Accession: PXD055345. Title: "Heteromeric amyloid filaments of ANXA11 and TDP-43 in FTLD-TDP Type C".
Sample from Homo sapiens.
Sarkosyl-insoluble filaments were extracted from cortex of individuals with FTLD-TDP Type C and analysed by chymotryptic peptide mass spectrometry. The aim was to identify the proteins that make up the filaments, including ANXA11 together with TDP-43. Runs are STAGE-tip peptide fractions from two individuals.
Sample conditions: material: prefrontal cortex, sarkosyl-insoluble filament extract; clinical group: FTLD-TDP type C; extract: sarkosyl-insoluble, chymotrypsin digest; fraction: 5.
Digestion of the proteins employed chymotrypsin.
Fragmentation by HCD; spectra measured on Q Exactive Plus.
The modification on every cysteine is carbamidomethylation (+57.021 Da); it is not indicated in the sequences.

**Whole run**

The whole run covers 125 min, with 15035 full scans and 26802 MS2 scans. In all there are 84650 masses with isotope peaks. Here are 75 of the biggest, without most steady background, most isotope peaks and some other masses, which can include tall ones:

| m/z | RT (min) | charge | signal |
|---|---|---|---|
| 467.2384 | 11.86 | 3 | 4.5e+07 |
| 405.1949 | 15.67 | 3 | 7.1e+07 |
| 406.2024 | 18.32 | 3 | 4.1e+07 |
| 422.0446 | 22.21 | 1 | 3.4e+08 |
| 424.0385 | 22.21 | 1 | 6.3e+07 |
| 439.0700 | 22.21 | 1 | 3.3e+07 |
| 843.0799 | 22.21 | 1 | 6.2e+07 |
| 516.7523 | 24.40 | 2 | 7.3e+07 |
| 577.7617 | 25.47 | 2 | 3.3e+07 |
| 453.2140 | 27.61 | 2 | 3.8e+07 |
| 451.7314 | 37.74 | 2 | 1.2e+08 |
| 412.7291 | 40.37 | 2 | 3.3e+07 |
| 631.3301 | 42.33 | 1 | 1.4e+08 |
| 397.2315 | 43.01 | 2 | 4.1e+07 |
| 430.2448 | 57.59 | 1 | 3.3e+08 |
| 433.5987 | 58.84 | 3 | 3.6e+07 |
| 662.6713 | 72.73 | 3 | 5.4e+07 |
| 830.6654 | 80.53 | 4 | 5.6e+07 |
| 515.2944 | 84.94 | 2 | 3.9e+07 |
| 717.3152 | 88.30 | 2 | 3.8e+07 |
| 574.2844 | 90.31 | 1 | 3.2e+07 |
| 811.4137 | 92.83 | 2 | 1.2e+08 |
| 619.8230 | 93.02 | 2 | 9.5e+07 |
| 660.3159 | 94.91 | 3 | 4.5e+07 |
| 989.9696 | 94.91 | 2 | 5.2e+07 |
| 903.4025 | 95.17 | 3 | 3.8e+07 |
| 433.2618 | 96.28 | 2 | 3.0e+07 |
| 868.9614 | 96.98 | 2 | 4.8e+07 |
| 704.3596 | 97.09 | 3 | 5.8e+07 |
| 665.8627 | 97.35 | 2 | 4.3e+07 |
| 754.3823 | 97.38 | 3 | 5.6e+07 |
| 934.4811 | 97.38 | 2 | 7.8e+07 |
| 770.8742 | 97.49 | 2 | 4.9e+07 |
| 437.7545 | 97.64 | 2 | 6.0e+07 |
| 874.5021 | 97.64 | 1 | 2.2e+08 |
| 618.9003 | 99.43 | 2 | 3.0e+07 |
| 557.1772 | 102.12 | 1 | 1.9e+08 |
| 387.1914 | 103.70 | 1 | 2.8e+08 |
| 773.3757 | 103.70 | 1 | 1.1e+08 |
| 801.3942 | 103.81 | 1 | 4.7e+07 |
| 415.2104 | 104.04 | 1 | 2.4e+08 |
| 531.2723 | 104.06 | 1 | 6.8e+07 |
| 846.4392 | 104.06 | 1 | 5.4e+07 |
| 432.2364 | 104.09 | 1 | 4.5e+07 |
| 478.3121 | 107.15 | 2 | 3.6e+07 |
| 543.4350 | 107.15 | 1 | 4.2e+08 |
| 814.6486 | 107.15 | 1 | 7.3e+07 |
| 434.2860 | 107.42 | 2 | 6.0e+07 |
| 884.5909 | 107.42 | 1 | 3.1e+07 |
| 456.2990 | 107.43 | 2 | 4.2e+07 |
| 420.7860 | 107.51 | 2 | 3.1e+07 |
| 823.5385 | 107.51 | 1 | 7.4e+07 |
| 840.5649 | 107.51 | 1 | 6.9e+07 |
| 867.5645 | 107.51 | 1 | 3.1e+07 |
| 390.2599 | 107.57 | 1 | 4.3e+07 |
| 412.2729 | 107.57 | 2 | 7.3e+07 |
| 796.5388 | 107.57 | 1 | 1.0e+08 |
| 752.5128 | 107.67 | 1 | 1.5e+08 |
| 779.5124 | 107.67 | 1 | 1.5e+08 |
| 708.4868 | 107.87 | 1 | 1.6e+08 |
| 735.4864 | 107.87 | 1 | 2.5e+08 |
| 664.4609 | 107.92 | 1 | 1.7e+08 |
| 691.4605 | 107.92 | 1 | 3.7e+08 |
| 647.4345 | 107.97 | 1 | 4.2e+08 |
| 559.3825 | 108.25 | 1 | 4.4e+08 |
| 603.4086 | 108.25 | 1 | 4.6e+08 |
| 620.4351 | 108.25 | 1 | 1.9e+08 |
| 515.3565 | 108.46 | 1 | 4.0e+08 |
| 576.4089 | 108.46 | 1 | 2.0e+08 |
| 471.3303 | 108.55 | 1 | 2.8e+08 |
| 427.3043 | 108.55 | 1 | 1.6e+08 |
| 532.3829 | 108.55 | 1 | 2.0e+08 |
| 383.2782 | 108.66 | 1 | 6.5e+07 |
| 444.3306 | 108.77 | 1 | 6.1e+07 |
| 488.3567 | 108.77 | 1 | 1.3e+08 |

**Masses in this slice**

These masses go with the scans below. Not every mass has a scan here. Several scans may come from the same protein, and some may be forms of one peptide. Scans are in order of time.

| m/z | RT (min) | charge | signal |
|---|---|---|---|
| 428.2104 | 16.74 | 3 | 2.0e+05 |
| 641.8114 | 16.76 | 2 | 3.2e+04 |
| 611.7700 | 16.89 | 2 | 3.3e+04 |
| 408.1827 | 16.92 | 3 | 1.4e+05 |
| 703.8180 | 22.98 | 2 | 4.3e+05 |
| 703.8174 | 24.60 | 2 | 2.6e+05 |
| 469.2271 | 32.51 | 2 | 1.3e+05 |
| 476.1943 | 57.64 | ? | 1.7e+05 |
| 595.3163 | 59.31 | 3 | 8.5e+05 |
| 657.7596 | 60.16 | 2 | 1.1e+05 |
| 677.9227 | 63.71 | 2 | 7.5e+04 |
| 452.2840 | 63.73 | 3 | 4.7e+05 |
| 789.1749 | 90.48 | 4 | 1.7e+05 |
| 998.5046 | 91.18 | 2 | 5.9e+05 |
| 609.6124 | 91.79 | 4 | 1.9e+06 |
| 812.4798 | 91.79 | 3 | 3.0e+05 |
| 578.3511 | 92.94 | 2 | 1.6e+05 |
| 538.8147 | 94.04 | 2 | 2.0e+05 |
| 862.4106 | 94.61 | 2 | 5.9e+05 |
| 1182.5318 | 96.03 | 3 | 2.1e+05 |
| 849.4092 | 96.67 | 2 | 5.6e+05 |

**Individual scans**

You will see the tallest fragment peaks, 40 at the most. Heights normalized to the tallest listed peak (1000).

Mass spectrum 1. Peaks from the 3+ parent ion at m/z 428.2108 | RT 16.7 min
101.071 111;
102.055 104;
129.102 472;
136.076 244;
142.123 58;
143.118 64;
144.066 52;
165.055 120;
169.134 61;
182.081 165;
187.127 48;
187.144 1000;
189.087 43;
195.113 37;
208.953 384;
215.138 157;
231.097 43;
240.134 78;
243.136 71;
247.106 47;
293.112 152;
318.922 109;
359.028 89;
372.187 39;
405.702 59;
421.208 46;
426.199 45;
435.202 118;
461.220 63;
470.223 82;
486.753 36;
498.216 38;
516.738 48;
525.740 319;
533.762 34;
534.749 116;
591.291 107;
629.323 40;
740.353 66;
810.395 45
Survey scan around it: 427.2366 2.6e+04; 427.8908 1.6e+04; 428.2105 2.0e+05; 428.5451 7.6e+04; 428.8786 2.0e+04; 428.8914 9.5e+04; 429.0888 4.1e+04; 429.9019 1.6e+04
ID: TLEEKENKEY
Conf.: 99%
Protein: 52 kDa repressor of the inhibitor of the protein kinase (THAP12, O43422)
Fragment annotation: E immonium (102.055), Y immonium (136.076), y1 (182.081), a2 (187.144), b2 (215.138), LE internal (243.136), y2-18 (293.112), KEN internal (372.187), y6(2+) (405.702), y3-18 (421.208), y7-18(2+) (461.220), y7(2+) (470.223), b8(2+) (486.753), y8-18(2+) (525.740), y8(2+) (534.749), y9(2+) (591.291), y6 (810.395)

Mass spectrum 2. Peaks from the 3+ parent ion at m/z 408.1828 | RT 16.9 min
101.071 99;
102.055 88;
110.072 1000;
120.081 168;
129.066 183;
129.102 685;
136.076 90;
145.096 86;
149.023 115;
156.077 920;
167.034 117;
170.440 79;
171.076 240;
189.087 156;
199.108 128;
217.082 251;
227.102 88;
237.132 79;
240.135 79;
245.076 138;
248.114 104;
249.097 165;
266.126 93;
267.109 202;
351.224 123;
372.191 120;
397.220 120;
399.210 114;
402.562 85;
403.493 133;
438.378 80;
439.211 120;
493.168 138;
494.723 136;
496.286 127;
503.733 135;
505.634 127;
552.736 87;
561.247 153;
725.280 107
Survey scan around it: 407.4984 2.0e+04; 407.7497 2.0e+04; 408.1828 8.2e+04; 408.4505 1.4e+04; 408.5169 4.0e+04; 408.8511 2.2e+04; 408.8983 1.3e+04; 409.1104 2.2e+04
ID: TDEDEHVIQH
Conf.: 99%
Protein: cGMP-dependent 3',5'-cyclic phosphodiesterase (PDE2A, O00408)
Fragment annotation: Q immonium (101.071), E immonium (102.055), H immonium (110.072), y1 (156.077), a2 (189.087), b2 (217.082), y4-17(2+) (240.135), DE internal (245.076), y2-18 (266.126), y2-17 (267.109), y3 (397.220), y7(2+) (439.211), y8-18(2+) (494.723), y4 (496.286), y8(2+) (503.733), y9-17(2+) (552.736), y9(2+) (561.247)

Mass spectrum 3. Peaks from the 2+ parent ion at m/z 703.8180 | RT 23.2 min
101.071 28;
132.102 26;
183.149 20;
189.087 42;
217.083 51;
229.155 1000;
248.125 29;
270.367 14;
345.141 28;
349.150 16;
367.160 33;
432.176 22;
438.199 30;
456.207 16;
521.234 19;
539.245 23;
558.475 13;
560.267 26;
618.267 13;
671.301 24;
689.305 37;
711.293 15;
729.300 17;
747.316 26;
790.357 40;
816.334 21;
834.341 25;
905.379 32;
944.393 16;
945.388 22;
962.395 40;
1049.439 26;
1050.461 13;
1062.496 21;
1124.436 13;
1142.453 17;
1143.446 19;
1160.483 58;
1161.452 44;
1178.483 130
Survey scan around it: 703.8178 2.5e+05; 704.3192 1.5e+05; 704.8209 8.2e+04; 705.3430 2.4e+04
ID: SEQSKETN[+0.9840]GSEPL
Conf.: 99%
Protein: Reticulon-3 (RTN3, O95197)
Fragment annotation: Q immonium (101.071), y1 (132.102), a2 (189.087), b2 (217.083), y2 (229.155), b3 (345.141), b4 (432.176), b5 (560.267), b6-18 (671.301), b6 (689.305), b7 (790.357), b8 (905.379), b9-18 (944.393), b9-17 (945.388), b10 (1049.439), y10 (1062.496), b11-18 (1160.483), b11-17 (1161.452), b11 (1178.483)

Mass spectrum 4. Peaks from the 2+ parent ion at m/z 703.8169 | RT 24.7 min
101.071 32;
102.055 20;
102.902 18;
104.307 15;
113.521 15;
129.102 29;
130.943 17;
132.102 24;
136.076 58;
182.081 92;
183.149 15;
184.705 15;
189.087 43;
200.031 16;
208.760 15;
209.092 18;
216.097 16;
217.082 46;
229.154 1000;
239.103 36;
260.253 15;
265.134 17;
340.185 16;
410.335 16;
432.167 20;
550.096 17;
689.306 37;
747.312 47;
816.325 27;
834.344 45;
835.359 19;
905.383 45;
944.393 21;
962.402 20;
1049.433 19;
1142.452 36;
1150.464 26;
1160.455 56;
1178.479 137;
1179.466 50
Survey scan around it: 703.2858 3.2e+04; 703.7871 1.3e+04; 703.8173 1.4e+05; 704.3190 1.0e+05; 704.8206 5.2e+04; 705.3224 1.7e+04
The same precursor as scan 3, but 2 min later. The peaks in common include that scan's b2, b4, b6, b8, b10, b11, y1 and y2.
ID: SEQSKETN[+0.9840]GSEPL
Conf.: 98%
Protein: Reticulon-3 (RTN3, O95197)
Fragment annotation: Q immonium (101.071), E immonium (102.055), y1 (132.102), a2 (189.087), QS internal (216.097), b2 (217.082), y2 (229.154), y3-18 (340.185), b4 (432.167), b6 (689.306), b8 (905.383), b9-18 (944.393), b9 (962.402), b10 (1049.433), b11-18 (1160.455), b11 (1178.479)

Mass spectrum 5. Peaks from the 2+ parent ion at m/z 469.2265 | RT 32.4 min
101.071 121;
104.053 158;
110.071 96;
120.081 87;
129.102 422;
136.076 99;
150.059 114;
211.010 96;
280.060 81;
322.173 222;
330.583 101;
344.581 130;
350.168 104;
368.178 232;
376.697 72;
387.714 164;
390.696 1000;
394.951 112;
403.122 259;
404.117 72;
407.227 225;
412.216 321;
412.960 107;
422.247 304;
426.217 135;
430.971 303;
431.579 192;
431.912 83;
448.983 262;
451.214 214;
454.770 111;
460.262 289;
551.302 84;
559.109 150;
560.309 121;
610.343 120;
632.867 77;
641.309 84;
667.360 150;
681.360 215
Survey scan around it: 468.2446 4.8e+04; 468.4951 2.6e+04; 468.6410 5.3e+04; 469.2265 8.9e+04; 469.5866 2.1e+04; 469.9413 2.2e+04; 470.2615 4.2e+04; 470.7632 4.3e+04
ID: unidentified

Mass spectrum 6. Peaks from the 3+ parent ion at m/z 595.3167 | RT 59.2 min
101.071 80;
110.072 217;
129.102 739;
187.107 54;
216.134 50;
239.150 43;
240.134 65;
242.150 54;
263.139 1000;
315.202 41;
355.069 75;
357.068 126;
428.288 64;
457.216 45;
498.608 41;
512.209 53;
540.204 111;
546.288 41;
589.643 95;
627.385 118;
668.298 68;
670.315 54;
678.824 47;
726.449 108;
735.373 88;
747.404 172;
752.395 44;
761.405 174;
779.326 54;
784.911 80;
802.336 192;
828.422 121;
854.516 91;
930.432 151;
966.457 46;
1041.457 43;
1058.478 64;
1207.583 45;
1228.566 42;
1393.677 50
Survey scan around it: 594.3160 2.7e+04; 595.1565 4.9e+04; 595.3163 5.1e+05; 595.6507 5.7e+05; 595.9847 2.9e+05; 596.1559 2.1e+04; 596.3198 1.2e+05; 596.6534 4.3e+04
ID: KSVIQAVQKSEEGHPF
Conf.: 60%
Other contenders: KSVLQAVQKTDEGHPF (confidence 40%)
Different peptides fit this precursor.
Protein: Reticulon-3 (RTN3, O95197), if the peptide is right
Fragment annotation, taking the likeliest candidate: Q immonium (101.071), H immonium (110.072), SV internal (187.107), b2 (216.134), IQ internal (242.150), y2 (263.139), b3 (315.202), b4 (428.288), y4 (457.216), precursor-17(3+) (589.643), b6 (627.385), y12-17(2+) (670.315), y12(2+) (678.824), b7 (726.449), y13(2+) (735.373), b14-18(2+) (752.395), b14(2+) (761.405), y14(2+) (784.911), y7 (802.336), y15(2+) (828.422), b8 (854.516), y8 (930.432), y9-17 (1041.457), y9 (1058.478)

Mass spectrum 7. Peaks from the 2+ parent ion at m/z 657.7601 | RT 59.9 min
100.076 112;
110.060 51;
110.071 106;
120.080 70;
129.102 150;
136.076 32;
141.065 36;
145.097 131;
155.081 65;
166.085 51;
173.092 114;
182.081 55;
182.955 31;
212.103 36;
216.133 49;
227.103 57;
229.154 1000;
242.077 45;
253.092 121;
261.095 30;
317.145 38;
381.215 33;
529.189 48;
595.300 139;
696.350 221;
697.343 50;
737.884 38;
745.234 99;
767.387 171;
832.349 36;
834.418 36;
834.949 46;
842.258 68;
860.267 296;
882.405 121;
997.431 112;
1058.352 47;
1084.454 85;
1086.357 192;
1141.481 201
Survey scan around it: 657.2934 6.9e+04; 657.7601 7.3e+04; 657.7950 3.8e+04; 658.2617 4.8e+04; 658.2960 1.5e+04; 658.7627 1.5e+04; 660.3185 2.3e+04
ID: HDFDDDDPEPL
Conf.: 90%
Protein: Mitogen-activated protein kinase kinase kinase kinase 3 (MAP4K3, Q8IVH8)
Fragment annotation: H immonium (110.071), F immonium (120.080), PE internal (227.103), y2 (229.154), b2 (253.092), b6 (745.234), b7-18 (842.258), b7 (860.267), b9 (1086.357)
Probable co-eluting peptide: ATGSDDATCRLF (2+, m/z 657.29): y1 (166.085), b2 (173.092), b4 (317.145), y4 (595.300), y5 (696.350), y6 (767.387), y7 (882.405), y8 (997.431)

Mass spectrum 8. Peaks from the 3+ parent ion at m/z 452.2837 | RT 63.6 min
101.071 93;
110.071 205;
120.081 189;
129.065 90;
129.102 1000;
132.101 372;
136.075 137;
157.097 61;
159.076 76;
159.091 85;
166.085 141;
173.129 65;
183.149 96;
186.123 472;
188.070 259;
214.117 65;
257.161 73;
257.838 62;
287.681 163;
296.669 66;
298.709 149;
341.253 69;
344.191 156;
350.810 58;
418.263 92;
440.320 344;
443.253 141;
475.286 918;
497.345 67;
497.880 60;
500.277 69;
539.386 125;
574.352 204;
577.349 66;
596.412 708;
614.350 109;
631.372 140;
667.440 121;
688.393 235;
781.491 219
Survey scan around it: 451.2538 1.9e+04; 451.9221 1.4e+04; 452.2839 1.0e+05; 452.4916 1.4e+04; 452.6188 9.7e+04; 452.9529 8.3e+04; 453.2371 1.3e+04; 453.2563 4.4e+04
ID: KLVVVGAGGVGKSAL
Conf.: 99%
Protein: GTPase KRas (KRAS, P01116) (or a close relative)
Fragment annotation: GA-28 internal (101.071), GA internal (129.065), VG-28 internal (129.102), y1 (132.101), VG internal (157.097), SA internal (159.076), GK internal (186.123), GGV internal (214.117), y6(2+) (287.681), b6(2+) (298.709), b3 (341.253), GKSA internal (344.191), y4 (418.263), b4 (440.320), y5 (475.286), b5 (539.386), y6 (574.352), b6 (596.412), y7-17 (614.350), y7 (631.372), b7 (667.440), y8 (688.393), b9 (781.491)

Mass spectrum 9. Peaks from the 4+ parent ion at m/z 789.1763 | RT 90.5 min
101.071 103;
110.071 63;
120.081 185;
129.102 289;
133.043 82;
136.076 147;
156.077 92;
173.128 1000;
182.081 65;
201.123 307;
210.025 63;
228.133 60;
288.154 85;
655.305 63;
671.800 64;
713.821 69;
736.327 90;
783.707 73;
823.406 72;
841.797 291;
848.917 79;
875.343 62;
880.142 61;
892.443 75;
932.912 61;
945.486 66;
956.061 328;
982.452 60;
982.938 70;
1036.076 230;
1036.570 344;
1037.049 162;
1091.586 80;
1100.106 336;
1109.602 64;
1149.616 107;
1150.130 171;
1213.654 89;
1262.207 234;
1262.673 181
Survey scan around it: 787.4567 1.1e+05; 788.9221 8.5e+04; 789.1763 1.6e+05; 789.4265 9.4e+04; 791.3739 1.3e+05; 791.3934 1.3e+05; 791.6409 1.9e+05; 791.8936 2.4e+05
ID: TVSIDNPGAVQCPVTQKPRLTRTAVPSFL isolated at M+1
Conf.: 85%
Protein: UAP56-interacting factor (FYTTD1, Q96QD9)
Fragment annotation: Q immonium (101.071), F immonium (120.081), C(cam) immonium (133.043), a2 (173.128), b2 (201.123), VQ internal (228.133), b3 (288.154), y23(3+) (841.797), y17(2+) (956.061), y18(2+) (1036.076), y18(2+) M+1 (1036.570), y19-17(2+) (1091.586), y19(2+) (1100.106), y23(2+) (1262.207)

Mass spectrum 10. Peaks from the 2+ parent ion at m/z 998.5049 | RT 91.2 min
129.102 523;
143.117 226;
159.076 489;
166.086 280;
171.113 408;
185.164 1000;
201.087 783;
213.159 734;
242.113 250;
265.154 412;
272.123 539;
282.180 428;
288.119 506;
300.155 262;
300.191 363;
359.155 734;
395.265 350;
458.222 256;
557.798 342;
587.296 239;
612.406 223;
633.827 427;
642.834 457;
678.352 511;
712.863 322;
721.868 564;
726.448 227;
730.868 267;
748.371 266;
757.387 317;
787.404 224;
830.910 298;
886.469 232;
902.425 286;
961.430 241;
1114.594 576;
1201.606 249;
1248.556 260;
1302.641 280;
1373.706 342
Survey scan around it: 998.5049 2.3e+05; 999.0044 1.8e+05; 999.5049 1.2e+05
ID: VISIKANCIDSTASAEAVF
Conf.: 99%
Protein: rRNA 2'-O-methyltransferase fibrillarin (FBL, P22087)
Fragment annotation: AV-28 internal (143.117), AS internal (159.076), y1 (166.086), AV internal (171.113), a2 (185.164), AE internal (201.087), b2 (213.159), y2 (265.154), AEA internal (272.123), b3-18 (282.180), SAE internal (288.119), EAV internal (300.155), b3 (300.191), ASAE internal (359.155), b4-18 (395.265), b10(2+) (557.798), b6 (612.406), b12-18(2+) (642.834), b13-18(2+) (678.352), b14-18(2+) (721.868), b7 (726.448), b14(2+) (730.868), b15-18(2+) (757.387), b16(2+) (830.910), b8 (886.469), b10 (1114.594), b13 (1373.706)

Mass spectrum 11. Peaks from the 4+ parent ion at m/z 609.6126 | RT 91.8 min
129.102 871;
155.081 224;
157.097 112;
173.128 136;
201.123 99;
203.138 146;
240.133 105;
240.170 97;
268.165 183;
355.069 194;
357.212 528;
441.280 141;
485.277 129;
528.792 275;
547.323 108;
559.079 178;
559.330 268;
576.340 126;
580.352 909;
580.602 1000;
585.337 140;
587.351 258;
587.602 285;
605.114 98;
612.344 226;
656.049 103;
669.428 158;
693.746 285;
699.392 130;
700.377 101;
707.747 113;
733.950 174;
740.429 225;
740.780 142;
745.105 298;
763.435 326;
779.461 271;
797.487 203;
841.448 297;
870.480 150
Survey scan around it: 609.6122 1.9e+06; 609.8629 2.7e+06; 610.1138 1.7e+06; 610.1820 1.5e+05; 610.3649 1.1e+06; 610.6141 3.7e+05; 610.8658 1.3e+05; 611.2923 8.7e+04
ID: VGIARDQTKSIVEKIQAKLPGIA
Conf.: 99%
Protein: Reticulon-3 (RTN3, O95197)
Fragment annotation: a2 (129.102), PG internal (155.081), b2 (157.097), SI-28 internal (173.128), SI internal (201.123), y2 (203.138), LPG internal (268.165), y4 (357.212), KIQA internal (441.280), b9(2+) (485.277), b10(2+) (528.792), b11(2+) (585.337), precursor-18(4+) (605.114), b6 (612.344), b18(3+) (656.049), y7 (669.428), b19(3+) (693.746), b13(2+) (699.392), y14(2+) (733.950), b21(3+) (745.105), b14(2+) (763.435), y22(3+) (779.461), y8 (797.487), b8 (841.448)

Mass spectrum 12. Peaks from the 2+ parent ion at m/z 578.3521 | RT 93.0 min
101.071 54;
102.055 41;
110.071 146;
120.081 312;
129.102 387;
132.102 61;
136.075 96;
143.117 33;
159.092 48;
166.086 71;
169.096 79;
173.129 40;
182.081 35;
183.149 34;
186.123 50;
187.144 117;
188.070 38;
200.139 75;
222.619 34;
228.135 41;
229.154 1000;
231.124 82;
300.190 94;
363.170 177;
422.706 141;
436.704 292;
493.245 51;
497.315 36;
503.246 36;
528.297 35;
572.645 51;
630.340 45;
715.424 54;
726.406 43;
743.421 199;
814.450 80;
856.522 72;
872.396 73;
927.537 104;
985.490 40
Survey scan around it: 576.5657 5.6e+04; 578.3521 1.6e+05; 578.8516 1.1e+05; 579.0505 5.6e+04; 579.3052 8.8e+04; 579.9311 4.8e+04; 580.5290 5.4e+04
ID: KSVTDVIIAPL
Conf.: 99%
Protein: Caveolin-2 (CAV2, P51636)
Fragment annotation: y1 (132.102), y2 (229.154), y3 (300.190), b6 (630.340), b7-17 (726.406), b7 (743.421), b8 (856.522), b9 (927.537)

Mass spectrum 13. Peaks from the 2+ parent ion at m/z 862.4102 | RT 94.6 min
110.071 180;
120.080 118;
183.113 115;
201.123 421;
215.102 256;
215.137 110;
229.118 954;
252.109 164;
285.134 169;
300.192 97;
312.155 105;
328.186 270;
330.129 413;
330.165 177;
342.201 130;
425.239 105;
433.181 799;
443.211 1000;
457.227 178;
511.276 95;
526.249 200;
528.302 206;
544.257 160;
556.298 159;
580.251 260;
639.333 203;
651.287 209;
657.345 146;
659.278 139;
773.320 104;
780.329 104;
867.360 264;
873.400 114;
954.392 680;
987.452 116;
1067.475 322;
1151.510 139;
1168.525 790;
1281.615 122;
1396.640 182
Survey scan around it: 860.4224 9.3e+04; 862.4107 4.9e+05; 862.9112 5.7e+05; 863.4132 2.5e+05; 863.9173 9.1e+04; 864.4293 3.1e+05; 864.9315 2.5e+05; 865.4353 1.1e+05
ID: LDVDITLSSEAFHNY
Conf.: 99%
Protein: Reticulon-3 (RTN3, O95197)
Fragment annotation: H immonium (110.071), F immonium (120.080), a2 (201.123), DV internal (215.102), IT internal (215.137), b2 (229.118), HN internal (252.109), FH internal (285.134), a3 (300.192), DIT-18 internal (312.155), b3 (328.186), DVD internal (330.129), DIT internal (330.165), y3 (433.181), b4 (443.211), a5 (528.302), b5 (556.298), y4 (580.251), b6-18 (639.333), y5 (651.287), b6 (657.345), y6 (780.329), y7 (867.360), y8 (954.392), y9 (1067.475), y10 (1168.525), y11 (1281.615), y12 (1396.640)

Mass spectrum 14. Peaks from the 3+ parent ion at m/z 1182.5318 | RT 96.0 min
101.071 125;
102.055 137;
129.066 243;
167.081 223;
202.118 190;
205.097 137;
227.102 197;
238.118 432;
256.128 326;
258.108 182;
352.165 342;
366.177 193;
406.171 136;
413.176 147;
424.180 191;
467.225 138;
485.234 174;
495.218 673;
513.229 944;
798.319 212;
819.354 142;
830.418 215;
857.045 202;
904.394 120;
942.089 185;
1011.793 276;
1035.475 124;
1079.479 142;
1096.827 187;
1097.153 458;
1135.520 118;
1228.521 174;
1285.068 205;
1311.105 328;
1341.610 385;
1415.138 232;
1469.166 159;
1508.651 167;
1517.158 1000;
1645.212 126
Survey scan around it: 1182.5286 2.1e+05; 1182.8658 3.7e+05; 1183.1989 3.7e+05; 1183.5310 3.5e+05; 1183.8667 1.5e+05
ID: GAEPSAPGGGGSPGACPALGTKSCSSSCAVHDLIFW
Conf.: 60%
Protein: a variant or close relative of Reticulon-3 (RTN3, O95197), if the peptide is right
Fragment annotation: a2 (101.071), E immonium (102.055), b2 (129.066), y1 (205.097), EP internal (227.102), PSA-18 internal (238.118), PSA internal (256.128), b3 (258.108), y2 (352.165), HDL internal (366.177), PGGGGS internal (413.176), b5-18 (424.180), PSAPGG internal (467.225), a6 (485.234), b6-18 (495.218), b6 (513.229), y6 (830.418), b14 (1079.479), y33(3+) (1096.827), y33(3+) M+1 (1097.153), y24(2+) (1311.105)

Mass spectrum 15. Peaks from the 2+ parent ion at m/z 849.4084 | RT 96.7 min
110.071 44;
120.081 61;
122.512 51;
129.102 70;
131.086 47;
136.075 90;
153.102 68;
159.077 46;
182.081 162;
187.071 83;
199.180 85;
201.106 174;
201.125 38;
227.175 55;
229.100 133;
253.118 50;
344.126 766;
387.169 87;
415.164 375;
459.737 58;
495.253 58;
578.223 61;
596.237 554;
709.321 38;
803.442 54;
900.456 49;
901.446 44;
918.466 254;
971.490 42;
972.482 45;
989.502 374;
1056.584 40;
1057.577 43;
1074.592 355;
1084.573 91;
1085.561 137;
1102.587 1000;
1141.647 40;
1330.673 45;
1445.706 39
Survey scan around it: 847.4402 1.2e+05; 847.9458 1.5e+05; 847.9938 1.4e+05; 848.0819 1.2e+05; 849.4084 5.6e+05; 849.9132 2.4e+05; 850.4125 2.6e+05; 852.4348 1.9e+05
ID: QYRELLDALPMDAY
Conf.: 99%
Protein: Ganglioside-induced differentiation-associated protein 1-like 1 (GDAP1L1, Q96MZ0)
Fragment annotation: Y immonium (136.075), DA-28 internal (159.077), y1 (182.081), DA internal (187.071), LL-28 internal (199.180), PM-28 internal (201.106), LL internal (227.175), PM internal (229.100), y2 (253.118), PMD internal (344.126), PMDA internal (415.164), b7(2+) (459.737), b8(2+) (495.253), y5-18 (578.223), y5 (596.237), y6 (709.321), b6 (803.442), b7-18 (900.456), b7-17 (901.446), b7 (918.466), b8-18 (971.490), b8-17 (972.482), b8 (989.502), a9 (1074.592), b9-18 (1084.573), b9-17 (1085.561), b9 (1102.587), b11 (1330.673), b12 (1445.706)

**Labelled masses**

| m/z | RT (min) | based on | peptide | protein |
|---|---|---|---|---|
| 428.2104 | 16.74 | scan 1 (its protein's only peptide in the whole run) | TLEEKENKEY | THAP12 (rests on one peptide) |
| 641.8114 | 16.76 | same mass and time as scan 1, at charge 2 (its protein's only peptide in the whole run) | TLEEKENKEY | THAP12 (rests on one peptide) |
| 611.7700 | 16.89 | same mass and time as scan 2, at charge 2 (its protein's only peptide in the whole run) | TDEDEHVIQH | PDE2A (rests on one peptide) |
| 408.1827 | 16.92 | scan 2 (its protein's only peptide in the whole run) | TDEDEHVIQH | PDE2A (rests on one peptide) |
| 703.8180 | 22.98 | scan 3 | SEQSKETN[+0.9840]GSEPL | RTN3 |
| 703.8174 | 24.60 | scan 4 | SEQSKETN[+0.9840]GSEPL | RTN3 |
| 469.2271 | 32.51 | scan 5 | unassigned | - |
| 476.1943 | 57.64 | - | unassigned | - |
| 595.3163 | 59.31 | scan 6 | KSVIQAVQKSEEGHPF (uncertain) | RTN3, if the peptide is right |
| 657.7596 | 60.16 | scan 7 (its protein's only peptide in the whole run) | HDFDDDDPEPL | MAP4K3 (rests on one peptide) |
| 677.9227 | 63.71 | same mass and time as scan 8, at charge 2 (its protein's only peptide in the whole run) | KLVVVGAGGVGKSAL | KRAS (or a close relative) (rests on one peptide) |
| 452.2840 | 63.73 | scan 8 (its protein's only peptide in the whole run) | KLVVVGAGGVGKSAL | KRAS (or a close relative) (rests on one peptide) |
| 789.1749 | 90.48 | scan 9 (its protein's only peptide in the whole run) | TVSIDNPGAVQCPVTQKPRLTRTAVPSFL isolated at M+1 | FYTTD1 (rests on one peptide) |
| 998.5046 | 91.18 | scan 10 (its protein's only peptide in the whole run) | VISIKANCIDSTASAEAVF | FBL (rests on one peptide) |
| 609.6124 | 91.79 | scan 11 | VGIARDQTKSIVEKIQAKLPGIA | RTN3 |
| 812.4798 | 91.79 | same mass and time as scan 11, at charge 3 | VGIARDQTKSIVEKIQAKLPGIA | RTN3 |
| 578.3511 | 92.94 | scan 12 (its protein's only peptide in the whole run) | KSVTDVIIAPL | CAV2 (rests on one peptide) |
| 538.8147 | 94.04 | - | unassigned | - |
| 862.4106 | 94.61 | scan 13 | LDVDITLSSEAFHNY | RTN3 |
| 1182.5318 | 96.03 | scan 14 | GAEPSAPGGGGSPGACPALGTKSCSSSCAVHDLIFW (uncertain) | a variant or close relative of RTN3, if the peptide is right |
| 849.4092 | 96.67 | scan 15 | QYRELLDALPMDAY | GDAP1L1 |

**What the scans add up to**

- Scans 3, 4, 11 and 13: 3 peptides of Reticulon-3 (RTN3, O95197). These scans cover residues 711-723, 916-930 and 1005-1027 of its 1032 residues. Scans 6 and 14 may belong here too.